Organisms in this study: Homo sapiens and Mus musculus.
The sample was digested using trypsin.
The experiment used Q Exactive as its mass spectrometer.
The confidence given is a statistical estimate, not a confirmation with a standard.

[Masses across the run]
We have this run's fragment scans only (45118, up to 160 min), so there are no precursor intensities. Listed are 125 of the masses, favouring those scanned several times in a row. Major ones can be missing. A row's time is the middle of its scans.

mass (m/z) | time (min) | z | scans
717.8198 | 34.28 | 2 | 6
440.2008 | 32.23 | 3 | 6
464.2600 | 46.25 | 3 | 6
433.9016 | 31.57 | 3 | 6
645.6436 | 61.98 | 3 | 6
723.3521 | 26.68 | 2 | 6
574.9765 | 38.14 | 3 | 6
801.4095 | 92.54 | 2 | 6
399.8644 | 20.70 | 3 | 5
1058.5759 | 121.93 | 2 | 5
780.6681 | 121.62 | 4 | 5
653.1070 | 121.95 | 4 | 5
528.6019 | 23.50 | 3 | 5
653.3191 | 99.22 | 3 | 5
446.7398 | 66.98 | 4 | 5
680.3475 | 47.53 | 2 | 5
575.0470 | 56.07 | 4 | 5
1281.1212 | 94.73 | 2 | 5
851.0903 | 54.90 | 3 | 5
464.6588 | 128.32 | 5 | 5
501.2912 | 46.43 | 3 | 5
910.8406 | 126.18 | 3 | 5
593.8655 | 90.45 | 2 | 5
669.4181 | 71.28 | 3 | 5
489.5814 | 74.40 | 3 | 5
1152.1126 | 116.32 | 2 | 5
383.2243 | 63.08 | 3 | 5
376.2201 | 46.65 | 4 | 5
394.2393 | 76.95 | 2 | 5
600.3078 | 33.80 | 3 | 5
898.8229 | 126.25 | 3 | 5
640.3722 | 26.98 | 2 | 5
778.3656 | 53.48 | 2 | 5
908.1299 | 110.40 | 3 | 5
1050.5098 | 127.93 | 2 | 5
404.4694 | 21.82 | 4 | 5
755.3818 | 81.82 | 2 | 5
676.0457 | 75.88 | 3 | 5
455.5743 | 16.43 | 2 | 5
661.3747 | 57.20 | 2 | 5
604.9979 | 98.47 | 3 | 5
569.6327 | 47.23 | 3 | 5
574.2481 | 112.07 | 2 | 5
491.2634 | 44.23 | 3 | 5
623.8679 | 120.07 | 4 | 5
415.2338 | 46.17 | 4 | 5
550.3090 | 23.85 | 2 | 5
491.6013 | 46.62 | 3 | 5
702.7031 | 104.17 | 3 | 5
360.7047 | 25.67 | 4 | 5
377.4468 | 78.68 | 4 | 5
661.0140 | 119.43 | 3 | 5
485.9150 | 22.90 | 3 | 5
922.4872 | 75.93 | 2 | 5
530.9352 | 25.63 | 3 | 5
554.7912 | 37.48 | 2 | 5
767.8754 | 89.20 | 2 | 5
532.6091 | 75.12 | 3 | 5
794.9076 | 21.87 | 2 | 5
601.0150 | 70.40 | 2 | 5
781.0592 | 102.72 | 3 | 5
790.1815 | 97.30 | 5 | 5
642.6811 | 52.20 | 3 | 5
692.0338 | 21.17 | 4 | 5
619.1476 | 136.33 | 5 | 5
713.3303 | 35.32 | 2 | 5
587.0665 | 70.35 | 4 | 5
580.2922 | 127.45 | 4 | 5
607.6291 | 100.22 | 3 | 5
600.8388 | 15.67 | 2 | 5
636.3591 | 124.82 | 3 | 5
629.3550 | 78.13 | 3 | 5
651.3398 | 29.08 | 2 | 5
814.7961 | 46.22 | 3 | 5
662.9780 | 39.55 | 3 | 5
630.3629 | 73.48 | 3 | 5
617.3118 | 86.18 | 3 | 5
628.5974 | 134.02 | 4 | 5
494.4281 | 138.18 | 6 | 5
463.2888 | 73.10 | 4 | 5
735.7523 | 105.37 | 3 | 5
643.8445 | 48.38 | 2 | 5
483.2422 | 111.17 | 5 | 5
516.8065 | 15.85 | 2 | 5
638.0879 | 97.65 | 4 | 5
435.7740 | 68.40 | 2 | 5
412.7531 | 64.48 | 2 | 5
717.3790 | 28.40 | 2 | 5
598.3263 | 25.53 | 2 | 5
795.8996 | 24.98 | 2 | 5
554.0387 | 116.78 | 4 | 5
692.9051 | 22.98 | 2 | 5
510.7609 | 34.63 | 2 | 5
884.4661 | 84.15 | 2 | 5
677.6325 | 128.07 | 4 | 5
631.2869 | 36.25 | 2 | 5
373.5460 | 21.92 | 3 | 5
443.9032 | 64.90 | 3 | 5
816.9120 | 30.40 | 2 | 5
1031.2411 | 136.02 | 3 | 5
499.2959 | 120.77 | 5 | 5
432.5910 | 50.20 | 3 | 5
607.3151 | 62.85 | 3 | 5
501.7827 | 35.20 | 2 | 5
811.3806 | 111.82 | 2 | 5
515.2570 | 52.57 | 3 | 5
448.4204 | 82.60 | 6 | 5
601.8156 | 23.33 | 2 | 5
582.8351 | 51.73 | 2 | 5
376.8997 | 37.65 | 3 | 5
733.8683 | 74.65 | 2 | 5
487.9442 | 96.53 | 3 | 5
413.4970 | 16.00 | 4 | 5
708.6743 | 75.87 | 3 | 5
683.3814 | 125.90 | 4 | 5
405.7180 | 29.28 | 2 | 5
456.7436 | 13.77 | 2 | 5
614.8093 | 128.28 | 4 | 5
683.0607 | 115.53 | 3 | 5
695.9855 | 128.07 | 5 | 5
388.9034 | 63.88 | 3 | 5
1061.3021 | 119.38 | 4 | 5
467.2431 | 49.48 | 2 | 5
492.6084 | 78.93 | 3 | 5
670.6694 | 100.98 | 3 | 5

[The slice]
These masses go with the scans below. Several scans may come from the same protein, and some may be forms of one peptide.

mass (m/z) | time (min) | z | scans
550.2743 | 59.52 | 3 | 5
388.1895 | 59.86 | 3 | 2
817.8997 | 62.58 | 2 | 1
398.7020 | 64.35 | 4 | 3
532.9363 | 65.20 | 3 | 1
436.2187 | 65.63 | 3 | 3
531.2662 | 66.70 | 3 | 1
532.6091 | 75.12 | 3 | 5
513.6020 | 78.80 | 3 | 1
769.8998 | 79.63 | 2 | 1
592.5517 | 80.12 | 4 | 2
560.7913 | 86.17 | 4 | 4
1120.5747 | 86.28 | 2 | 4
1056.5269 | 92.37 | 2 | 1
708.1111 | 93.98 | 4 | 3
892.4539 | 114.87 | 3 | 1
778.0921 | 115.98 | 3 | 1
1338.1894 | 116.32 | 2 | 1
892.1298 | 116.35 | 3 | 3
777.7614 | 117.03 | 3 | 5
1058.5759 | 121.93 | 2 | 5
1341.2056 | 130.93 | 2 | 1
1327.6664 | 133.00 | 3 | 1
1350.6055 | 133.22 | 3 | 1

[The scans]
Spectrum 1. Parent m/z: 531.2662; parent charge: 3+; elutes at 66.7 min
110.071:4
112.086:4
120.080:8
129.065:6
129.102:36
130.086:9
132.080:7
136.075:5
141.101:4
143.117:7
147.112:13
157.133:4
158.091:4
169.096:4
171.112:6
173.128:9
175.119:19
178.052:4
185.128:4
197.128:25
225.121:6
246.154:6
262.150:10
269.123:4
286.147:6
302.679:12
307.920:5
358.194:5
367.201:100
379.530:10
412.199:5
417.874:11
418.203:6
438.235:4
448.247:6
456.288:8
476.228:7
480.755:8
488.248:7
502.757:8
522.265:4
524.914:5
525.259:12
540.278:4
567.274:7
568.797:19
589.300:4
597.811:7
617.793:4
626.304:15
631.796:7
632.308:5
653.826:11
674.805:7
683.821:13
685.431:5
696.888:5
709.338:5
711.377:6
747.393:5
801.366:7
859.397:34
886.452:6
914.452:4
Best match: ERLELCDERVSSR
ID confidence: 99%
Protein: Cytochrome b-c1 complex subunit 6, mitochondrial (UQCRH, P07919)
Identified fragments: 112.086 immonium R-NH3, 158.091 y1-NH3, 175.119 y1, 262.150 y2, 269.123 b2-NH3, 286.147 b2, 302.679 y5^2, 358.194 y6-H2O^2, 367.201 y6^2, 448.247 y4, 488.248 y12^3, 525.259 parent-H2O^3, 653.826 y11^2, 709.338 b12^2, 859.397 b7

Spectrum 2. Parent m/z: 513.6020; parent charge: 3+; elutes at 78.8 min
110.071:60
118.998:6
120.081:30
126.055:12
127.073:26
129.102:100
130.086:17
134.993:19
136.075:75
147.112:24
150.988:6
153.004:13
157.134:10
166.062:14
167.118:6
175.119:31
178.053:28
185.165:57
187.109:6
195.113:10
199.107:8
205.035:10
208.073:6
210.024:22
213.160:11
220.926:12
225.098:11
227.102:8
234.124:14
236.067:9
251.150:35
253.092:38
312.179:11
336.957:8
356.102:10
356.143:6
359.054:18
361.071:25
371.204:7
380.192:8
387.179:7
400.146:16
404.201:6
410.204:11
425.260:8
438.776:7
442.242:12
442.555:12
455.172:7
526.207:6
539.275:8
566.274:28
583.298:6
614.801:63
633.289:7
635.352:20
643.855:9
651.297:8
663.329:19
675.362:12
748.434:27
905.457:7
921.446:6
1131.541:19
Best match: DHCVAHKLFNNLK
ID confidence: 99%
Protein: Cytochrome b-c1 complex subunit 6, mitochondrial (UQCRH, P07919) (or a close relative)
Identified fragments: 110.071 immonium H, 120.081 immonium F, 129.102 y1-H2O, 130.086 y1-NH3, 147.112 y1, 225.098 a2, 253.092 b2, 356.102 b3, 387.179 b7-H2O^2, 455.172 b4, 526.207 b5, 635.352 y5, 643.855 y11^2, 748.434 y6

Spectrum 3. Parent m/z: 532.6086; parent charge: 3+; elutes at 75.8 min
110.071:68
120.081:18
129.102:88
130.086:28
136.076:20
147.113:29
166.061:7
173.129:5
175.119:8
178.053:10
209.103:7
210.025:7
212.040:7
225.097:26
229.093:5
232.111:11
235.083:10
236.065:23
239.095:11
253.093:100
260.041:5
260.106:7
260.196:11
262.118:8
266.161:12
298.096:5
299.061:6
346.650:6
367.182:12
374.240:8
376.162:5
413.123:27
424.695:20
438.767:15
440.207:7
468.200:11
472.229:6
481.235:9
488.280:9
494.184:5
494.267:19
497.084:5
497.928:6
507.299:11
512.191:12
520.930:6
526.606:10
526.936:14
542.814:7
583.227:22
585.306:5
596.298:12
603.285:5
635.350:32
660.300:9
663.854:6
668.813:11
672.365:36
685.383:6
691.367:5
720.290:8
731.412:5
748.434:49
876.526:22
Compared with scan 2, the neutral mass is about 57.02 Da heavier. Recurring here: that scan's b2, y1, y5 and y6. Moved by the same mass, divided by the ion's charge: scan 2's b3 to 413.123, b4 to 512.191, b5 to 583.227, y11^2 to 672.365.
Best match: DHC(cam)VAHKLFNNLK
ID confidence: 99%
Protein: Cytochrome b-c1 complex subunit 6, mitochondrial (UQCRH, P07919) (or a close relative)
Identified fragments: 110.071 immonium H, 120.081 immonium F, 129.102 y1-H2O, 130.086 y1-NH3, 147.113 y1, 209.103 internal AH, 225.097 a2, 229.093 internal NN, 232.111 internal C(cam)V-CO, 235.083 b2-H2O, 253.093 b2, 260.106 internal C(cam)V, 260.196 y2, 262.118 internal FN, 266.161 internal HK, 298.096 internal HC(cam), 374.240 y3, 376.162 internal FNN, 413.123 b3, 424.695 b7^2, 438.767 y7^2, 468.200 internal HC(cam)VA, 472.229 b8-H2O^2, 481.235 b8^2, 488.280 y4, 494.184 b4-H2O, 494.267 y12^3, 507.299 y8^2, 512.191 b4, 526.606 parent-H2O^3, 526.936 parent-NH3^3, 542.814 y9^2, 583.227 b5, 603.285 b10-NH3^2, 635.350 y5, 660.300 b11-NH3^2, 663.854 y11-NH3^2, 668.813 b11^2, 672.365 y11^2, 720.290 b6, 731.412 y6-NH3, 748.434 y6, 876.526 y7

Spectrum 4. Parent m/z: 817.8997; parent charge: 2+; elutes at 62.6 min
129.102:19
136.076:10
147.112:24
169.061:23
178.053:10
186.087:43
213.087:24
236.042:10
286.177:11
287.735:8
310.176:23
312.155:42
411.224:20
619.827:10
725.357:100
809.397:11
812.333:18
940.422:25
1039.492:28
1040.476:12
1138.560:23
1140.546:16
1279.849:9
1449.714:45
Best match: GQPDVVVKEDEEYK
ID confidence: 99%
Protein: Acetyl-CoA acetyltransferase, mitochondrial (ACAT1, P24752)
Identified fragments: 129.102 y1-H2O, 136.076 immonium Y, 147.112 y1, 169.061 b2-NH3, 186.087 b2, 213.087 internal PD, 310.176 y2, 312.155 internal PDV, 411.224 internal PDVV, 725.357 y12^2, 812.333 y6, 940.422 y7, 1039.492 y8, 1138.560 y9, 1449.714 y12

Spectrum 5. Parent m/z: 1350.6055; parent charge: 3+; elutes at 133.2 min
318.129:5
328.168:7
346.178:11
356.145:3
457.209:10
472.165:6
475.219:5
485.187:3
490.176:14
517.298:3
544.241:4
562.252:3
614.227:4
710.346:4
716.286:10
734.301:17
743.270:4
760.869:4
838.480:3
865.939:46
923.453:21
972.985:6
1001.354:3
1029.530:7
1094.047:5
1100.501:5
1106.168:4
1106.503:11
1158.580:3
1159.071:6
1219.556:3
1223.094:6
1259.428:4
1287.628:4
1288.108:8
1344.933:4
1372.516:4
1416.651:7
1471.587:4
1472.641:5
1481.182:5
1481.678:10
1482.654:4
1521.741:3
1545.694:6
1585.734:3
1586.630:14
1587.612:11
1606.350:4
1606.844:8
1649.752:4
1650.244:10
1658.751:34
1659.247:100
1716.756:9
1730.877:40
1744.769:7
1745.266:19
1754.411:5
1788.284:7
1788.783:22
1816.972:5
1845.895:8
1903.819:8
Best match: MLTESGDPEEEEEEEEELVDPLTTVREQC(cam)EQLEK
ID confidence: 99%
Protein: Cytochrome b-c1 complex subunit 6, mitochondrial (UQCRH, P07919) (or a close relative)
Identified fragments: 318.129 internal TES, 328.168 b3-H2O, 346.178 b3, 356.145 internal PEE, 457.209 b4-H2O, 475.219 b4, 485.187 internal PEEE, 517.298 y4, 544.241 b5-H2O, 562.252 b5, 614.227 internal PEEEE, 710.346 y11^2, 716.286 b7-H2O, 734.301 b7, 743.270 internal PEEEEE, 760.869 y12^2, 865.939 y14^2, 923.453 y15^2, 972.985 y16^2, 1029.530 y17^2, 1094.047 y18^2, 1158.580 y19^2, 1219.556 y9, 1223.094 y20^2, 1287.628 y21^2, 1344.933 parent-NH3^3, 1416.651 y23^2, 1481.182 y24^2, 1481.678 y24^2 13C, 1545.694 y25^2, 1587.612 b14-H2O, 1649.752 y27-H2O^2, 1650.244 y27-NH3^2, 1658.751 y27^2, 1659.247 y27^2 13C, 1730.877 y14, 1744.769 y29^2, 1745.266 y29^2 13C, 1788.284 y30^2, 1788.783 y30^2 13C, 1845.895 y15

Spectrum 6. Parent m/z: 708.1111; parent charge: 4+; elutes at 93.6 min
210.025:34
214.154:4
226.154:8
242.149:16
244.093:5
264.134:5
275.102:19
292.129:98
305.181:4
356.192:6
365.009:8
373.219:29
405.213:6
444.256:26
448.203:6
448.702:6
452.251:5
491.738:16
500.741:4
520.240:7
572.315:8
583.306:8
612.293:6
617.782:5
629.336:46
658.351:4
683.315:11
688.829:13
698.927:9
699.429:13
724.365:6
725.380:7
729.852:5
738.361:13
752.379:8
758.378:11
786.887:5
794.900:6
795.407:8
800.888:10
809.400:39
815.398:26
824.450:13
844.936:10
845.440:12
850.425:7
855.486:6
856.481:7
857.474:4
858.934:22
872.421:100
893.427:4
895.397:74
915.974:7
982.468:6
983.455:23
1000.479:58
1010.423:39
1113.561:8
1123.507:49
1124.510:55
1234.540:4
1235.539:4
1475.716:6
Best match: AGIPKEEVKEAYMGNVLQGGEGQAPTR
ID confidence: 99%
Protein: Acetyl-CoA acetyltransferase, mitochondrial (ACAT1, P24752)
Identified fragments: 214.154 a3, 226.154 internal PK, 242.149 b3, 244.093 internal GGE, 356.192 y3-NH3, 373.219 y3, 444.256 y4, 491.738 y10-H2O^2, 500.741 y10^2, 572.315 y5, 583.306 internal PKEEV, 629.336 y6, 658.351 b12^2, 725.380 b7, 752.379 b14^2, 758.378 y7, 800.888 b15-NH3^2, 809.400 b15^2, 815.398 y8, 824.450 b8, 850.425 b16-NH3^2, 858.934 b16^2, 872.421 y9, 982.468 y10-H2O, 983.455 y10-NH3, 1000.479 y10, 1113.561 y11
Apparently also in the isolation window: YQIDPDAC(cam)FSAK, 2+, precursor 707.82. Ions: 292.129 b2, 305.181 y3, 405.213 b3, 452.251 y4, 520.240 b4, 683.315 y6, 895.397 y8, 1010.423 y9, 1123.507 y10

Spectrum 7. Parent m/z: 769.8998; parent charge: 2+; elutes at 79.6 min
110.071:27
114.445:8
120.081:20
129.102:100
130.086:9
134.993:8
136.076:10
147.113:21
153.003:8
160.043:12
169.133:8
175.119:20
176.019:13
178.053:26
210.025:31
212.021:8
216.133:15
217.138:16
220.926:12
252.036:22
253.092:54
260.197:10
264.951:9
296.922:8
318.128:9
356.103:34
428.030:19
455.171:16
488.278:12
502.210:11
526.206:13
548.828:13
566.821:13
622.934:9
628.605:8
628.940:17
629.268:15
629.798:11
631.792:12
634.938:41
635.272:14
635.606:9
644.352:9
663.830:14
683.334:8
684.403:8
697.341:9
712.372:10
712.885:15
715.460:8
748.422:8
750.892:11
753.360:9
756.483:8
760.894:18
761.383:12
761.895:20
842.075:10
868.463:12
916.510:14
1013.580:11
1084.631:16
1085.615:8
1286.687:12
The same neutral mass as scan 2, in a different charge state. Recurring here: scan 2's b2, b3, b4, b5, y1 and y6.
Best match: DHCVAHKLFNNLK
ID confidence: 99%
Protein: Cytochrome b-c1 complex subunit 6, mitochondrial (UQCRH, P07919) (or a close relative)
Identified fragments: 110.071 immonium H, 120.081 immonium F, 129.102 y1-H2O, 130.086 y1-NH3, 147.113 y1, 253.092 b2, 260.197 y2, 356.103 b3, 455.171 b4, 488.278 y4, 526.206 b5, 631.792 b11-NH3^2, 712.372 y12^2, 748.422 y6, 760.894 parent-H2O^2, 761.383 parent-NH3^2, 1013.580 y8, 1084.631 y9, 1286.687 y11

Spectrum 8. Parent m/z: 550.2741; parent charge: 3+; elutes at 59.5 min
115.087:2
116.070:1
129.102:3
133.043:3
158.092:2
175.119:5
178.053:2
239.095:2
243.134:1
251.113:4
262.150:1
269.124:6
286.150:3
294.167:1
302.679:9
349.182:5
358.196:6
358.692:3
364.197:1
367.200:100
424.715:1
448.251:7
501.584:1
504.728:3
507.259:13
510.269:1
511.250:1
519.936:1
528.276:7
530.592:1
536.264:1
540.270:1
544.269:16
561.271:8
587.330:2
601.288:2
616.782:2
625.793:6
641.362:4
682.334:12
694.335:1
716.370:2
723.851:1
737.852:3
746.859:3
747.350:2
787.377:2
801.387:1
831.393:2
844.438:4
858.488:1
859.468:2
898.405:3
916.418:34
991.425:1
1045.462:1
Against scan 1, the neutral mass is about 57.02 Da heavier. Recurring here: scan 1's b2, y1, y2, y4, y5^2 and y6^2. Moved by the same mass, divided by the ion's charge: that scan's b7 to 916.418, b12^2 to 737.852, y11^2 to 682.334, y12^3 to 507.259.
Best match: ERLELC(cam)DERVSSR
ID confidence: 99%
Protein: Cytochrome b-c1 complex subunit 6, mitochondrial (UQCRH, P07919)
Identified fragments: 133.043 immonium C(cam), 158.092 y1-NH3, 175.119 y1, 243.134 internal LE, 262.150 y2, 269.124 b2-NH3, 286.150 b2, 294.167 y5-NH3^2, 302.679 y5^2, 349.182 y3, 358.196 y6-H2O^2, 367.200 y6^2, 424.715 y7^2, 448.251 y4, 504.728 y8^2, 507.259 y12^3, 510.269 b4-H2O, 511.250 b4-NH3, 528.276 b4, 544.269 parent-H2O^3, 561.271 y9^2, 587.330 y5-NH3, 601.288 b9^2, 616.782 y10-H2O^2, 625.793 y10^2, 641.362 b5, 682.334 y11^2, 694.335 b11^2, 716.370 y6-NH3, 737.852 b12^2, 801.387 b6, 831.393 y7-NH3, 898.405 b7-H2O, 916.418 b7, 991.425 y8-NH3, 1045.462 b8

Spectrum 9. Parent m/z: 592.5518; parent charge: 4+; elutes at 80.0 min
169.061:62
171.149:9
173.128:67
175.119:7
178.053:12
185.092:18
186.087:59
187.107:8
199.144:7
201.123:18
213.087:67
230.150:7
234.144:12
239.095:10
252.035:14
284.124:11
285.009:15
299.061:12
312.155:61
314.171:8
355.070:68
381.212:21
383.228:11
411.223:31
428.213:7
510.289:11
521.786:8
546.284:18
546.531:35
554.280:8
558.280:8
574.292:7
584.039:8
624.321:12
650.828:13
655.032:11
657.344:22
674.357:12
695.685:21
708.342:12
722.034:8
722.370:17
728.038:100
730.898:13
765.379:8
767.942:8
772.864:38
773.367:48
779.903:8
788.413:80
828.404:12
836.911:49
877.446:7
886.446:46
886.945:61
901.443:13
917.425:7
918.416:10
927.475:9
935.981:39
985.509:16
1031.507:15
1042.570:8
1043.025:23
Best match: GQPDVVVKEDEEYKRVDFSK
ID confidence: 99%
Protein: Acetyl-CoA acetyltransferase, mitochondrial (ACAT1, P24752)
Identified fragments: 169.061 b2-NH3, 171.149 internal VV-CO, 185.092 internal PD-CO, 186.087 b2, 199.144 internal VV, 213.087 internal PD, 234.144 y2, 312.155 internal PDV, 314.171 internal DVV, 381.212 y3, 411.223 internal PDVV, 510.289 internal PDVVV, 521.786 y8^2, 546.284 y18^4, 546.531 y18^4 13C, 558.280 y13^3, 624.321 y15^3, 650.828 y10^2, 657.344 y16^3, 695.685 y17^3, 708.342 y11^2, 728.038 y18^3, 772.864 y12^2, 773.367 y12^2 13C, 828.404 y13-NH3^2, 836.911 y13^2, 877.446 y14-H2O^2, 886.446 y14^2, 886.945 b15^2, 927.475 b16-H2O^2, 935.981 y15^2, 985.509 y16^2, 1042.570 y8, 1043.025 y17^2

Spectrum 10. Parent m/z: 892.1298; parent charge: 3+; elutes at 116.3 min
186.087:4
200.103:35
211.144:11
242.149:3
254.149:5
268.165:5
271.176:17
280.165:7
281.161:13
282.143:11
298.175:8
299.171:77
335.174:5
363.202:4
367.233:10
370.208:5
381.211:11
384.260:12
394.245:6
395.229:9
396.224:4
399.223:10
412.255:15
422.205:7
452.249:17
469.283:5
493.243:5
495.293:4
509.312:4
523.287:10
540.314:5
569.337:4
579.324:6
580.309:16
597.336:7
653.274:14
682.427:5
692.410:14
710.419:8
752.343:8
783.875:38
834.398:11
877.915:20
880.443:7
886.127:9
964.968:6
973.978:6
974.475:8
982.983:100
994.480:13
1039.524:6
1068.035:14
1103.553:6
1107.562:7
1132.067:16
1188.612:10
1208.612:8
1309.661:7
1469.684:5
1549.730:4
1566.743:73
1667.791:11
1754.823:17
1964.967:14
Best match: QAVLGAGLPISTPC(cam)TTINKVC(cam)ASGMK
ID confidence: 99%
Protein: Acetyl-CoA acetyltransferase, mitochondrial (ACAT1, P24752)
Identified fragments: 186.087 internal GAG, 200.103 b2, 211.144 internal LP, 242.149 internal LGA, 268.165 internal GLP, 271.176 a3, 280.165 internal PIS-H2O, 281.161 b3-H2O, 282.143 b3-NH3, 298.175 internal PIS, 299.171 b3, 335.174 y3, 384.260 a4, 394.245 b4-H2O, 395.229 b4-NH3, 399.223 internal PIST, 412.255 b4, 422.205 y4, 452.249 b5-NH3, 493.243 y5, 523.287 b6-NH3, 540.314 b6, 569.337 a7, 579.324 b7-H2O, 580.309 b7-NH3, 597.336 b7, 653.274 y6, 682.427 a8, 692.410 b8-H2O, 710.419 b8, 752.343 y7, 783.875 y14^2, 834.398 y15^2, 877.915 y16^2, 880.443 y8, 886.127 parent-H2O^3, 973.978 y18-H2O^2, 974.475 y18-NH3^2, 982.983 y18^2, 994.480 y9, 1039.524 y19^2, 1068.035 y20^2, 1103.553 y21^2, 1107.562 y10, 1132.067 y22^2, 1188.612 y23^2, 1208.612 y11, 1309.661 y12, 1469.684 y13, 1549.730 y14-NH3, 1566.743 y14, 1667.791 y15, 1754.823 y16, 1964.967 y18

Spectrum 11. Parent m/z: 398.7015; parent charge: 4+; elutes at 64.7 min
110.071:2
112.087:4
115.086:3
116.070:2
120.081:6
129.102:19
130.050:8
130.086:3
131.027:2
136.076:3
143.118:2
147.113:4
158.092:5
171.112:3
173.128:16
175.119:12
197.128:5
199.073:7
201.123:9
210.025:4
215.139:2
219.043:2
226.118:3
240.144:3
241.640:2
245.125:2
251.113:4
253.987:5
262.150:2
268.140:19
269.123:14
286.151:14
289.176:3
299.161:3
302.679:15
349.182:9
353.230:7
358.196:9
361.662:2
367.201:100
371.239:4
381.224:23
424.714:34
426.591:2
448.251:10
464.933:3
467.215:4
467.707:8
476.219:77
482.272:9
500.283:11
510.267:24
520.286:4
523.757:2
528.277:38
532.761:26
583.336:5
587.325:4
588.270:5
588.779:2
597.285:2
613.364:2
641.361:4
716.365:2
Same neutral mass as scan 1, in a different charge state, but 2 min earlier. Shared peaks include scan 1's b2, y1, y2, y4, y5^2 and y6^2.
Best match: ERLELCDERVSSR
ID confidence: 99%
Protein: Cytochrome b-c1 complex subunit 6, mitochondrial (UQCRH, P07919)
Identified fragments: 112.087 immonium R-NH3, 158.092 y1-NH3, 175.119 y1, 219.043 internal CD, 245.125 y2-NH3, 262.150 y2, 268.140 b2-H2O, 269.123 b2-NH3, 286.151 b2, 302.679 y5^2, 349.182 y3, 358.196 y6-H2O^2, 367.201 y6^2, 371.239 a3, 381.224 b3-H2O, 424.714 y7^2, 448.251 y4, 467.215 y8-H2O^2, 467.707 y8-NH3^2, 476.219 y8^2, 500.283 a4, 510.267 b4-H2O, 523.757 y9-H2O^2, 528.277 b4, 532.761 y9^2, 587.325 y5-NH3, 597.285 y10^2, 613.364 a5, 641.361 b5, 716.365 y6-NH3

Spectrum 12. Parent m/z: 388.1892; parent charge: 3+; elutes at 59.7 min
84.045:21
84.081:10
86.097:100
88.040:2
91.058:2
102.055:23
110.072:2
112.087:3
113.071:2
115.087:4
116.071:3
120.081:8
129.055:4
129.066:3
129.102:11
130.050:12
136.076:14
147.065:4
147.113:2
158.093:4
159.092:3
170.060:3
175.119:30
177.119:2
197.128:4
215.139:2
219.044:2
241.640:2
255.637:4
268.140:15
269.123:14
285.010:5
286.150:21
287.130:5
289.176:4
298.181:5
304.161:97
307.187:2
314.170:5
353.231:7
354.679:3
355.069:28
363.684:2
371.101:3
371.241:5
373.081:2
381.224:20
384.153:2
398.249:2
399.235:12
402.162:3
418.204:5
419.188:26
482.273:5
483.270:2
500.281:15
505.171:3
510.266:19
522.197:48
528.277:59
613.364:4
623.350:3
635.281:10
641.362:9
Relative to scan 11, the neutral mass is about 429.23 Da lighter. Shared peaks include scan 11's b2, b4, b5 and y1.
Best match: ERLELCDER
ID confidence: 99%
Protein: Cytochrome b-c1 complex subunit 6, mitochondrial (UQCRH, P07919)
Identified fragments: 84.045 immonium E-H2O, 86.097 immonium L/I, 88.040 immonium D, 102.055 a1, 112.087 immonium R-NH3, 158.093 y1-NH3, 175.119 y1, 219.044 internal CD, 255.637 b4-H2O^2, 268.140 b2-H2O, 269.123 b2-NH3, 286.150 b2, 304.161 y2, 363.684 b6-H2O^2, 371.241 a3, 381.224 b3-H2O, 399.235 b3, 402.162 y3-NH3, 419.188 y3, 500.281 a4, 505.171 y4-NH3, 510.266 b4-H2O, 522.197 y4, 528.277 b4, 613.364 a5, 623.350 b5-H2O, 635.281 y5, 641.362 b5

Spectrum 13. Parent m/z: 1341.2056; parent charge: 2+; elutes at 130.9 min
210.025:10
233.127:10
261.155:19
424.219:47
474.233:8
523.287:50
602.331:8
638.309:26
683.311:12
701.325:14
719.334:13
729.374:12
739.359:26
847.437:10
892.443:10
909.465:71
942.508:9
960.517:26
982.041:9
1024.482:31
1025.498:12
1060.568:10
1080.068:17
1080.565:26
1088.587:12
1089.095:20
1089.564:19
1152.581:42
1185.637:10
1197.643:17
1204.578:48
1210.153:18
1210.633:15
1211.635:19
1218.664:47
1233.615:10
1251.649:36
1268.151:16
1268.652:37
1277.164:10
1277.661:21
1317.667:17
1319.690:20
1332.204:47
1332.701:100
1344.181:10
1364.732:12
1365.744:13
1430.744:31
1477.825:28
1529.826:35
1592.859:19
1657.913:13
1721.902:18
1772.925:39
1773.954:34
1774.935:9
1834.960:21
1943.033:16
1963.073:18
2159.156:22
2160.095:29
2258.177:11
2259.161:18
Best match: GSTPYGGVKLEDLIVKDGLTDVYNK
ID confidence: 99%
Protein: Acetyl-CoA acetyltransferase, mitochondrial (ACAT1, P24752)
Identified fragments: 261.155 y2, 424.219 y3, 474.233 internal PYGGV, 523.287 y4, 602.331 internal PYGGVK, 638.309 y5, 701.325 b8-H2O, 719.334 b8, 739.359 y6, 847.437 b9, 892.443 y8-NH3, 909.465 y8, 942.508 b10-H2O, 960.517 b10, 982.041 y17^2, 1024.482 y9, 1080.068 b21^2, 1080.565 b21^2 13C, 1088.587 y20^2, 1089.095 y20^2 13C, 1089.564 b11, 1152.581 y10, 1204.578 b12, 1210.153 y22-NH3^2, 1218.664 y22^2, 1251.649 y11, 1268.151 b24^2, 1268.652 b24^2 13C, 1317.667 b13, 1332.204 parent-H2O^2, 1332.701 parent-NH3^2, 1364.732 y12, 1365.744 y12 13C, 1430.744 b14, 1477.825 y13, 1529.826 b15, 1592.859 y14, 1657.913 b16, 1721.902 y15, 1772.925 b17, 1834.960 y16, 1943.033 b19, 1963.073 y17, 2159.156 b21, 2258.177 b22

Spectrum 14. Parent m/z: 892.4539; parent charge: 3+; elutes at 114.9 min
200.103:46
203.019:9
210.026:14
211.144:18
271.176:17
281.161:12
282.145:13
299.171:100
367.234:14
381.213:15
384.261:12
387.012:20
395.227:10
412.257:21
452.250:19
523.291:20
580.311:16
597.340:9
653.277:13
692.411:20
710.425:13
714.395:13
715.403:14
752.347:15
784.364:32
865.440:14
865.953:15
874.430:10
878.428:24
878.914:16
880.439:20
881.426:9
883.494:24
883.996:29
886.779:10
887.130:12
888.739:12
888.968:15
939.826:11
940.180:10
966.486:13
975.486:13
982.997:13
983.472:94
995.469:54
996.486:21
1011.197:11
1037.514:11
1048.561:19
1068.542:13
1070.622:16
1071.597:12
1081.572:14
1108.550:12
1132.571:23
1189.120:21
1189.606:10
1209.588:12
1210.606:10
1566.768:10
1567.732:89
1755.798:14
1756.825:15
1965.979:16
Compared with scan 10, this peptide measures about 0.97 Da heavier. Shared peaks include that scan's b2, b3, b4, b7, b8, y6, y7 and y8. Shifted by that mass, divided by the ion's charge: scan 10's y9 to 995.469, y10 to 1108.550, y11 to 1209.588, y14 to 1567.732, y14^2 to 784.364.
Best match: QAVLGAGLPISTPC(cam)TTIN(deam)KVC(cam)ASGMK
ID confidence: 99%
Protein: Acetyl-CoA acetyltransferase, mitochondrial (ACAT1, P24752)
Identified fragments: 200.103 b2, 211.144 internal LP, 271.176 a3, 281.161 b3-H2O, 282.145 b3-NH3, 299.171 b3, 384.261 a4, 395.227 b4-NH3, 412.257 b4, 452.250 b5-NH3, 523.291 b6-NH3, 580.311 b7-NH3, 597.340 b7, 653.277 y6, 692.411 b8-H2O, 710.425 b8, 752.347 y7, 784.364 y14^2, 880.439 y8, 886.779 parent-NH3^3, 983.472 y18^2, 995.469 y9, 1068.542 y20^2, 1108.550 y10, 1132.571 y22^2, 1189.120 y23^2, 1209.588 y11, 1567.732 y14, 1755.798 y16, 1965.979 y18

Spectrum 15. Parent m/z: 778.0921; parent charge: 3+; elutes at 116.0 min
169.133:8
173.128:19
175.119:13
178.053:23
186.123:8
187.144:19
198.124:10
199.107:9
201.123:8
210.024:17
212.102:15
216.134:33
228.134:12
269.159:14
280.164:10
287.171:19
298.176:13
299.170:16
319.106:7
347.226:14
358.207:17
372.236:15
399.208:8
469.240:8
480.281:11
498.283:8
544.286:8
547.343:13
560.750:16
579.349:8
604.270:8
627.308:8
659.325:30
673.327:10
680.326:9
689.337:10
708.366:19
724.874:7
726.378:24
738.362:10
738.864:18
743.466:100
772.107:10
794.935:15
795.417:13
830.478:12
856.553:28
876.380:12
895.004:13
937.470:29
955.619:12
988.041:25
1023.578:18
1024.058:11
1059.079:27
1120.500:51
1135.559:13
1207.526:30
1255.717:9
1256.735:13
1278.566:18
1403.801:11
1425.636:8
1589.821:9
Best match: SKAAWEAGKFGN(deam)EVIPVTVTVK
ID confidence: 70%
Lower-ranked matches: none of these (30%)
Protein: Acetyl-CoA acetyltransferase, mitochondrial (ACAT1, P24752), if the peptide is right
Identified fragments: 173.128 internal VT-CO, 186.123 internal GK, 198.124 b2-H2O, 199.107 b2-NH3, 201.123 internal VT, 216.134 b2, 269.159 b3-H2O, 280.164 internal PVT-H2O, 287.171 b3, 298.176 internal PVT, 347.226 y3, 358.207 b4, 372.236 y7^2, 544.286 b5, 547.343 y5, 673.327 b6, 680.326 b13-H2O^2, 689.337 b13^2, 738.864 b14^2, 743.466 y7, 794.935 y15^2, 795.417 b15^2, 830.478 y16^2, 856.553 y8, 895.004 y17^2, 955.619 y9, 988.041 y18^2, 1059.079 y20^2, 1403.801 y13, 1589.821 b15

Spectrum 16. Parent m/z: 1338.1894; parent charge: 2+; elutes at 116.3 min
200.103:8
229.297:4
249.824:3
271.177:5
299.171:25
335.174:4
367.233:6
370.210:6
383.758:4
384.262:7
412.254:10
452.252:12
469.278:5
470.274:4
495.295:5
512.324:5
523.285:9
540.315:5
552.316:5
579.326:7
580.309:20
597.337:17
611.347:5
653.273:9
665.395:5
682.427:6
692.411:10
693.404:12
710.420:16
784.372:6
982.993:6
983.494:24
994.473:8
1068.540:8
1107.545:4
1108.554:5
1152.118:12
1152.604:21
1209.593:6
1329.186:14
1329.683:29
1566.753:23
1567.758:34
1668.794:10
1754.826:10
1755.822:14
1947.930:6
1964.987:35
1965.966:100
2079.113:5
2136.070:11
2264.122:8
The same neutral mass as scan 14, at another charge. Shared peaks include scan 14's y10, y11, y14, y14^2, y16, y18, y18^2 and y20^2.
Best match: QAVLGAGLPISTPC(cam)TTIN(deam)KVC(cam)ASGMK
ID confidence: 65%
Lower-ranked matches: none of these (35%)
Protein: Acetyl-CoA acetyltransferase, mitochondrial (ACAT1, P24752), if the peptide is right
Identified fragments: 200.103 b2, 271.177 a3, 299.171 b3, 335.174 y3, 384.262 a4, 412.254 b4, 452.252 b5-NH3, 469.278 b5, 512.324 a6, 523.285 b6-NH3, 540.315 b6, 579.326 b7-H2O, 580.309 b7-NH3, 597.337 b7, 653.273 y6, 682.427 a8, 692.411 b8-H2O, 693.404 b8-NH3, 710.420 b8, 784.372 y14^2, 983.494 y18^2, 1068.540 y20^2, 1108.554 y10, 1209.593 y11, 1329.186 parent-H2O^2, 1329.683 parent-NH3^2, 1567.758 y14, 1668.794 y15, 1755.822 y16, 1947.930 y18-H2O, 1965.966 y18, 2136.070 y20, 2264.122 y22

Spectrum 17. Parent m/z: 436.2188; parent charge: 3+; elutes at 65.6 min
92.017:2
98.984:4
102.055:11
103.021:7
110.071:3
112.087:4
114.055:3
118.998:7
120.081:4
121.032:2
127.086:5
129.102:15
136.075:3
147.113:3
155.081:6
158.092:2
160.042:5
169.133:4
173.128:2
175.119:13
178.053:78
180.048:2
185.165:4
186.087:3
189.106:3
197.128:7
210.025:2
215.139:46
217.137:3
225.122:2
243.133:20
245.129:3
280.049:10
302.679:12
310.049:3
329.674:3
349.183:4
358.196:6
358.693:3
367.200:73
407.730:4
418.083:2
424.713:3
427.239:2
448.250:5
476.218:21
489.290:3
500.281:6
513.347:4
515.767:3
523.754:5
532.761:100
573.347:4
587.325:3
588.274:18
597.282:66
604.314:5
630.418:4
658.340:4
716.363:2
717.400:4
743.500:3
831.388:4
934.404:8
Compared with scan 1, the neutral mass is about 285.14 Da lighter. Shared peaks include scan 1's y1, y4, y5^2 and y6^2.
Best match: LELCDERVSSR
ID confidence: 99%
Protein: Cytochrome b-c1 complex subunit 6, mitochondrial (UQCRH, P07919)
Identified fragments: 102.055 immonium E, 112.087 immonium R-NH3, 158.092 y1-NH3, 175.119 y1, 215.139 a2, 225.122 b2-H2O, 243.133 b2, 302.679 y5^2, 349.183 y3, 358.196 y6-H2O^2, 367.200 y6^2, 424.713 y7^2, 448.250 y4, 476.218 y8^2, 523.754 y9-H2O^2, 532.761 y9^2, 587.325 y5-NH3, 588.274 y10-H2O^2, 597.282 y10^2, 716.363 y6-NH3, 831.388 y7-NH3, 934.404 y8-NH3

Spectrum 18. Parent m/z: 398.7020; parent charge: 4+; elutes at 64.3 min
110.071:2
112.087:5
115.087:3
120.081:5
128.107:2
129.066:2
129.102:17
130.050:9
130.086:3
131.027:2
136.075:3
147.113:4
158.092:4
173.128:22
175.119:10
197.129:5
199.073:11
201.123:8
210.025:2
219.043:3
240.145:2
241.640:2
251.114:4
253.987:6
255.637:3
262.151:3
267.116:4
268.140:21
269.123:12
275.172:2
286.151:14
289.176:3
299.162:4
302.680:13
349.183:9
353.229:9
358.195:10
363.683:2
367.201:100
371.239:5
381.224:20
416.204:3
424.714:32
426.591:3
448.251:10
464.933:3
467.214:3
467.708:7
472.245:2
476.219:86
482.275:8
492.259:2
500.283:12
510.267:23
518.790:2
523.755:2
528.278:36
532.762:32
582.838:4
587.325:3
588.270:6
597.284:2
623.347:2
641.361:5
Same precursor as scan 11 and at about the same time. The peaks in common include that scan's y3, y4, y5^2, y6^2, y7^2, y8^2, y9^2 and y10^2.
Best match: ERLELCDERVSSR
ID confidence: 99%
Protein: Cytochrome b-c1 complex subunit 6, mitochondrial (UQCRH, P07919)
Identified fragments: 112.087 immonium R-NH3, 158.092 y1-NH3, 175.119 y1, 219.043 internal CD, 255.637 b4-H2O^2, 262.151 y2, 268.140 b2-H2O, 269.123 b2-NH3, 286.151 b2, 302.680 y5^2, 349.183 y3, 358.195 y6-H2O^2, 363.683 b6-H2O^2, 367.201 y6^2, 371.239 a3, 381.224 b3-H2O, 416.204 y7-NH3^2, 424.714 y7^2, 448.251 y4, 467.214 y8-H2O^2, 467.708 y8-NH3^2, 476.219 y8^2, 500.283 a4, 510.267 b4-H2O, 523.755 y9-H2O^2, 528.278 b4, 532.762 y9^2, 587.325 y5-NH3, 597.284 y10^2, 623.347 b5-H2O, 641.361 b5

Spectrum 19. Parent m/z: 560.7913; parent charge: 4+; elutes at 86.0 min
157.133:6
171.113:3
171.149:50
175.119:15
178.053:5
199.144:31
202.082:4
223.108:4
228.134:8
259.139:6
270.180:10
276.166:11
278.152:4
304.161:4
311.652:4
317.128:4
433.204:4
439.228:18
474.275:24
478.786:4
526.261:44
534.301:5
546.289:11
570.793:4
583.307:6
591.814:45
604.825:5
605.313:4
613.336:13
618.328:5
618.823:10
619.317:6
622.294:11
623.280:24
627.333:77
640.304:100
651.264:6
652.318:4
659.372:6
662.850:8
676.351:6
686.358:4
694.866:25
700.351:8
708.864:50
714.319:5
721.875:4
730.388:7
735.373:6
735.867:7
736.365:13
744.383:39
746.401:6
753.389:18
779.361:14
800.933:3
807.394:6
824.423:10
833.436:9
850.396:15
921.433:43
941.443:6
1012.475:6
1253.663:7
Best match: KLNIARNEQDAYAINSYTR
ID confidence: 99%
Protein: Acetyl-CoA acetyltransferase, mitochondrial (ACAT1, P24752)
Identified fragments: 175.119 y1, 202.082 internal NS, 228.134 internal LN, 259.139 y2-NH3, 276.166 y2, 311.652 y5-H2O^2, 439.228 y3, 526.261 y4, 534.301 b9^2, 583.307 b10-NH3^2, 591.814 b10^2, 618.328 b11-H2O^2, 618.823 b11-NH3^2, 622.294 y5-H2O, 623.280 y5-NH3, 627.333 b11^2, 640.304 y5, 700.351 b12-NH3^2, 708.864 b12^2, 735.373 y6-H2O, 735.867 b13-NH3^2, 736.365 y6-NH3, 744.383 b13^2, 753.389 y6, 807.394 y7-NH3, 824.423 y7, 1253.663 b11

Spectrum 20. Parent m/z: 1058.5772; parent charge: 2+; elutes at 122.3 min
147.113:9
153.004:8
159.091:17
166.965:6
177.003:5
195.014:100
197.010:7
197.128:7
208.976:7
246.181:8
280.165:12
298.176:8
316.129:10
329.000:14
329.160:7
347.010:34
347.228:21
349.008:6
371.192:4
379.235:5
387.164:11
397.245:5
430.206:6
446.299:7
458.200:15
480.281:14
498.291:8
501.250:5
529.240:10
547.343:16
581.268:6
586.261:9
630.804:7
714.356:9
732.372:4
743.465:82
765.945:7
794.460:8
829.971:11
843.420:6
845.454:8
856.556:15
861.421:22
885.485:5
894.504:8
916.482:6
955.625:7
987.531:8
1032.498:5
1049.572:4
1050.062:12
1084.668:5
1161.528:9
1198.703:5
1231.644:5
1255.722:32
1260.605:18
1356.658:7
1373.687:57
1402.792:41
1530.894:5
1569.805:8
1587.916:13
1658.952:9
Best match: AAWEAGKFGNEVIPVTVTVK
ID confidence: 99%
Protein: Acetyl-CoA acetyltransferase, mitochondrial (ACAT1, P24752)
Identified fragments: 147.113 y1, 159.091 immonium W, 197.128 internal PV, 246.181 y2, 280.165 internal PVT-H2O, 298.176 internal PVT, 316.129 internal WE, 329.160 b3, 347.228 y3, 387.164 internal AWE, 397.245 internal PVTV, 430.206 a4, 446.299 y4, 458.200 b4, 498.291 internal PVTVT, 529.240 b5, 547.343 y5, 581.268 b11^2, 586.261 b6, 630.804 b12^2, 714.356 b7, 743.465 y7, 765.945 y14^2, 794.460 y15^2, 829.971 y16^2, 843.420 b8-H2O, 856.556 y8, 861.421 b8, 885.485 y17-H2O^2, 894.504 y17^2, 955.625 y9, 987.531 y18^2, 1032.498 b10, 1049.572 parent-H2O^2, 1050.062 parent-NH3^2, 1084.668 y10, 1161.528 b11, 1198.703 y11, 1255.722 y12, 1260.605 b12, 1356.658 b13-NH3, 1373.687 b13, 1402.792 y13, 1530.894 y14, 1569.805 b15, 1587.916 y15, 1658.952 y16

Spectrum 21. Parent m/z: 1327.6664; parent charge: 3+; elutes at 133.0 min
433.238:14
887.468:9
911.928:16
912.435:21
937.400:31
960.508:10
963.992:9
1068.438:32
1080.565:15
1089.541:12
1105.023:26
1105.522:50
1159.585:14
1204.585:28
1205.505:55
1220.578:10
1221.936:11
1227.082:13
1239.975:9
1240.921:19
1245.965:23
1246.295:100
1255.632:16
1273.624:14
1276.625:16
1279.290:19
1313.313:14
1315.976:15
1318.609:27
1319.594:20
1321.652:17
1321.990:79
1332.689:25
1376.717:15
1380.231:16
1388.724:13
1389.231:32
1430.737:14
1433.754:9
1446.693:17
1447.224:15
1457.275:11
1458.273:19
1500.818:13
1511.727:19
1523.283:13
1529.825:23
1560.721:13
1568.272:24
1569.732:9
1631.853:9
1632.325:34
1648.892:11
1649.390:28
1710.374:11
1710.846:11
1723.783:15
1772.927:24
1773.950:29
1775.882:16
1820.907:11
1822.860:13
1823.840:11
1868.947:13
Compared with scan 13, the neutral mass is about 1299.58 Da heavier. Recurring here: that scan's b10, b11, b12, b14, b15 and b17. Moved by the same mass, divided by the ion's charge: scan 13's y2 to 1560.721 (y14 here), y3 to 1723.783 (y15 here), y4 to 1822.860 (y16 here), y17^2 to 1631.853 (y29^2 here).
Best match: GSTPYGGVKLEDLIVKDGLTDVYNKIHMGSC(cam)AENTAK
ID confidence: 90%
Protein: Acetyl-CoA acetyltransferase, mitochondrial (ACAT1, P24752)
Identified fragments: 433.238 y4, 911.928 y16^2, 912.435 y16^2 13C, 937.400 y9, 960.508 b10, 1068.438 y10, 1089.541 b11, 1105.023 y20^2, 1105.522 y20^2 13C, 1204.585 b12, 1205.505 y11, 1245.965 y34^3, 1318.609 y12, 1321.652 parent-H2O^3, 1321.990 parent-NH3^3, 1380.231 b26-NH3^2, 1388.724 b26^2, 1389.231 b26^2 13C, 1430.737 b14, 1446.693 y13, 1457.275 b27^2, 1529.825 b15, 1560.721 y14, 1631.853 y29^2, 1710.374 b32^2, 1723.783 y15, 1772.927 b17, 1822.860 y16

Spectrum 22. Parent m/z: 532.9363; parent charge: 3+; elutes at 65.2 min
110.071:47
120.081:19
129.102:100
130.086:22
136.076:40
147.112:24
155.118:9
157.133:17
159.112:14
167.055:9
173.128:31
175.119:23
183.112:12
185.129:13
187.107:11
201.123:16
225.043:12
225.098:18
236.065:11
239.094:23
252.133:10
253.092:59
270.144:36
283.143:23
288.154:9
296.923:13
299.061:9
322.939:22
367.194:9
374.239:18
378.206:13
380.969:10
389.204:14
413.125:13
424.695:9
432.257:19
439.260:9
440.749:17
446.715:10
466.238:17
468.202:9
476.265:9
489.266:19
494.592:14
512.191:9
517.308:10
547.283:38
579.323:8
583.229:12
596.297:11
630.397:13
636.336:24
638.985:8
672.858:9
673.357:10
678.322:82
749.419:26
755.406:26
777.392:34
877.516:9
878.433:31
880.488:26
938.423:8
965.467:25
Relative to scan 3, the neutral mass is about 0.98 Da heavier. The peaks in common include scan 3's b2, b3, b4, b5, b7^2, y1 and y3. Moved by the same mass, divided by the ion's charge: scan 3's y4 to 489.266, y5 to 636.336, y6 to 749.419, y7 to 877.516, y7^2 to 439.260.
Best match: DHC(cam)VAHKLFN(deam)NLK
ID confidence: 95%
Protein: Cytochrome b-c1 complex subunit 6, mitochondrial (UQCRH, P07919) (or a close relative)
Identified fragments: 110.071 immonium H, 120.081 immonium F, 129.102 y1-H2O, 130.086 y1-NH3, 147.112 y1, 225.098 a2, 253.092 b2, 374.239 y3, 413.125 b3, 424.695 b7^2, 439.260 y7^2, 468.202 internal HC(cam)VA, 489.266 y4, 494.592 y12^3, 512.191 b4, 583.229 b5, 636.336 y5, 672.858 y11^2, 673.357 y11^2 13C, 749.419 y6, 877.516 y7

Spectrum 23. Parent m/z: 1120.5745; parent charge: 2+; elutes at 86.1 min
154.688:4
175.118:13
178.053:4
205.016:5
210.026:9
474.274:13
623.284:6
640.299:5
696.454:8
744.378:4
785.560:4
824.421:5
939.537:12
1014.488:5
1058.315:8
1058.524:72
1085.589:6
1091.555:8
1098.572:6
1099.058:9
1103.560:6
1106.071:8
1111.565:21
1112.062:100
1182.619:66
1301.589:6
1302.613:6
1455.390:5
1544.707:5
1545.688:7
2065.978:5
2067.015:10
The same neutral mass as scan 19, in a different charge state and at about the same time. Recurring here: that scan's b13^2, y1, y5 and y7.
Best match: KLNIARNEQDAYAINSYTR
ID confidence: 90%
Protein: Acetyl-CoA acetyltransferase, mitochondrial (ACAT1, P24752)
Identified fragments: 175.118 y1, 623.284 y5-NH3, 640.299 y5, 696.454 b6, 744.378 b13^2, 824.421 y7, 939.537 b8, 1058.524 y9, 1111.565 parent-H2O^2, 1112.062 parent-NH3^2, 1182.619 b10, 1301.589 y11, 1544.707 y13

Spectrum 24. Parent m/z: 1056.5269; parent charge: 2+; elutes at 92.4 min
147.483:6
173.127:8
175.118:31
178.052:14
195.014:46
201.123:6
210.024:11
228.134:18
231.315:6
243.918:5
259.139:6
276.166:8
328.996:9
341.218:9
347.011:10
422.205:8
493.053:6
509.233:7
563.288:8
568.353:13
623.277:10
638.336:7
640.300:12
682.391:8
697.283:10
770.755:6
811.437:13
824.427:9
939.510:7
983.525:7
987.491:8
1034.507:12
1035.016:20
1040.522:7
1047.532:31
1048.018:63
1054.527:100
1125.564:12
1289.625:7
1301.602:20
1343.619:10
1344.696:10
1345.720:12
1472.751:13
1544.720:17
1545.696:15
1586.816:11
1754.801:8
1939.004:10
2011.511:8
Relative to scan 23, the neutral mass is about 128.10 Da lighter. The peaks in common include scan 23's y1, y5, y7, y11 and y13. Shifted by that mass: that scan's b6 to 568.353 (b5 here), b8 to 811.437 (b7 here), b10 to 1054.527 (b9 here).
Best match: LNIARNEQDAYAINSYTR
ID confidence: 99%
Protein: Acetyl-CoA acetyltransferase, mitochondrial (ACAT1, P24752)
Identified fragments: 175.118 y1, 228.134 b2, 259.139 y2-NH3, 276.166 y2, 341.218 b3, 422.205 y3-NH3, 509.233 y4-NH3, 563.288 b10^2, 568.353 b5, 623.277 y5-NH3, 640.300 y5, 682.391 b6, 811.437 b7, 824.427 y7, 939.510 b8, 987.491 y8, 1040.522 y9-H2O, 1047.532 parent-H2O^2, 1048.018 parent-NH3^2, 1054.527 b9, 1125.564 b10, 1301.602 y11, 1472.751 b13, 1544.720 y13, 1586.816 b14, 1754.801 y15-NH3

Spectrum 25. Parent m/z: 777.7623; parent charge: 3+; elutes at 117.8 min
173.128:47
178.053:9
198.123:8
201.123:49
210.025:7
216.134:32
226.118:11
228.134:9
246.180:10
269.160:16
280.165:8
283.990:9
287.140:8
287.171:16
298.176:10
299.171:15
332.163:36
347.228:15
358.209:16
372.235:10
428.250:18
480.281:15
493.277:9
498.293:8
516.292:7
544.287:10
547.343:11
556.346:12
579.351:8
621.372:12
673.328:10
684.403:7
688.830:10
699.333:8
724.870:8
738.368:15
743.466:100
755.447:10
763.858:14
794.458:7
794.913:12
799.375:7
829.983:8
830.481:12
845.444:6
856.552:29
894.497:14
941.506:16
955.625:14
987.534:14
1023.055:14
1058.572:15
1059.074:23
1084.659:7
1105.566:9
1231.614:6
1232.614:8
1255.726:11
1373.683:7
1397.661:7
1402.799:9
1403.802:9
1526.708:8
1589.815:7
Relative to scan 20, this peptide measures about 215.13 Da heavier. Shared peaks include scan 20's y9, y10, y12, y13, y15^2, y16^2, y17^2 and y18^2. Moved by the same mass, divided by the ion's charge: that scan's b3 to 544.287 (b5 here), b4 to 673.328 (b6 here), b11^2 to 688.830 (b13^2 here), b12^2 to 738.368 (b14^2 here).
Best match: SKAAWEAGKFGNEVIPVTVTVK
ID confidence: 99%
Protein: Acetyl-CoA acetyltransferase, mitochondrial (ACAT1, P24752)
Identified fragments: 198.123 b2-H2O, 216.134 b2, 246.180 y2, 269.160 b3-H2O, 280.165 internal PVT-H2O, 287.171 b3, 298.176 internal PVT, 347.228 y3, 358.209 b4, 372.235 y7^2, 498.293 internal PVTVT, 516.292 a5, 544.287 b5, 547.343 y5, 673.328 b6, 688.830 b13^2, 738.368 b14^2, 743.466 y7, 794.458 y15^2, 794.913 b15^2, 829.983 y16^2, 830.481 y16^2 13C, 856.552 y8, 894.497 y17^2, 955.625 y9, 987.534 y18^2, 1023.055 y19^2, 1058.572 y20^2, 1059.074 y20^2 13C, 1084.659 y10, 1255.726 y12, 1402.799 y13, 1403.802 y13 13C
Apparently also in the isolation window: TVMIPGPQLKPEEEYEEAQGEAQKPQLA, 4+, precursor 778.39. Ions: 201.123 b2, 332.163 b3, 428.250 y4, 556.346 y5, 684.403 y6, 941.506 y9

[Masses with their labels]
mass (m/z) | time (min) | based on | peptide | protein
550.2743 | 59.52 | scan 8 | ERLELC(cam)DERVSSR | UQCRH
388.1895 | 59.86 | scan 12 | ERLELCDER | UQCRH
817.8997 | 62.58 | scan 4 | GQPDVVVKEDEEYK | ACAT1
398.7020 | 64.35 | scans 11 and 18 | ERLELCDERVSSR | UQCRH
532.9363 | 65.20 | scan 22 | DHC(cam)VAHKLFN(deam)NLK | UQCRH (or a close relative)
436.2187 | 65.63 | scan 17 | LELCDERVSSR | UQCRH
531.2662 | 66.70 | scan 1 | ERLELCDERVSSR | UQCRH
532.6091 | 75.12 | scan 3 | DHC(cam)VAHKLFNNLK | UQCRH (or a close relative)
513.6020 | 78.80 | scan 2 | DHCVAHKLFNNLK | UQCRH (or a close relative)
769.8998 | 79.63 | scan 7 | DHCVAHKLFNNLK | UQCRH (or a close relative)
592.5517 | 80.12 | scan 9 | GQPDVVVKEDEEYKRVDFSK | ACAT1
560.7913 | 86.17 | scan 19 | KLNIARNEQDAYAINSYTR | ACAT1
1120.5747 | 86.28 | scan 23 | KLNIARNEQDAYAINSYTR | ACAT1
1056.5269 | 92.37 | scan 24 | LNIARNEQDAYAINSYTR | ACAT1
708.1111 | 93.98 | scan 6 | AGIPKEEVKEAYMGNVLQGGEGQAPTR | ACAT1
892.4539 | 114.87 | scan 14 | QAVLGAGLPISTPC(cam)TTIN(deam)KVC(cam)ASGMK | ACAT1
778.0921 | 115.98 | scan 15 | SKAAWEAGKFGN(deam)EVIPVTVTVK (uncertain) | ACAT1, if the peptide is right
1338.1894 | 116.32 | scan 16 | QAVLGAGLPISTPC(cam)TTIN(deam)KVC(cam)ASGMK (uncertain) | ACAT1, if the peptide is right
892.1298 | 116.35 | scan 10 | QAVLGAGLPISTPC(cam)TTINKVC(cam)ASGMK | ACAT1
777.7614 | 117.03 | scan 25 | SKAAWEAGKFGNEVIPVTVTVK | ACAT1
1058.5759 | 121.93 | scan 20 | AAWEAGKFGNEVIPVTVTVK | ACAT1
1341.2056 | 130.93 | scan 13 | GSTPYGGVKLEDLIVKDGLTDVYNK | ACAT1
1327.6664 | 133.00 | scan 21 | GSTPYGGVKLEDLIVKDGLTDVYNKIHMGSC(cam)AENTAK | ACAT1
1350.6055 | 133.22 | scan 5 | MLTESGDPEEEEEEEEELVDPLTTVREQC(cam)EQLEK | UQCRH (or a close relative)

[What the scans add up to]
- Scans 1, 2, 3, 5, 7, 8, 11, 12, 17, 18 and 22: 5 peptides of Cytochrome b-c1 complex subunit 6, mitochondrial (UQCRH, P07919). These scans cover residues 9-42, 48-60 and 79-91 of its 91 residues. 2 of the peptides could also come from a close relative.
- Scans 4, 6, 9, 10, 13, 14, 19, 20, 21, 23, 24 and 25: 10 peptides of Acetyl-CoA acetyltransferase, mitochondrial (ACAT1, P24752). These scans cover residues 79-131 and 166-263 of its 427 residues. Scans 15 and 16 may belong here too.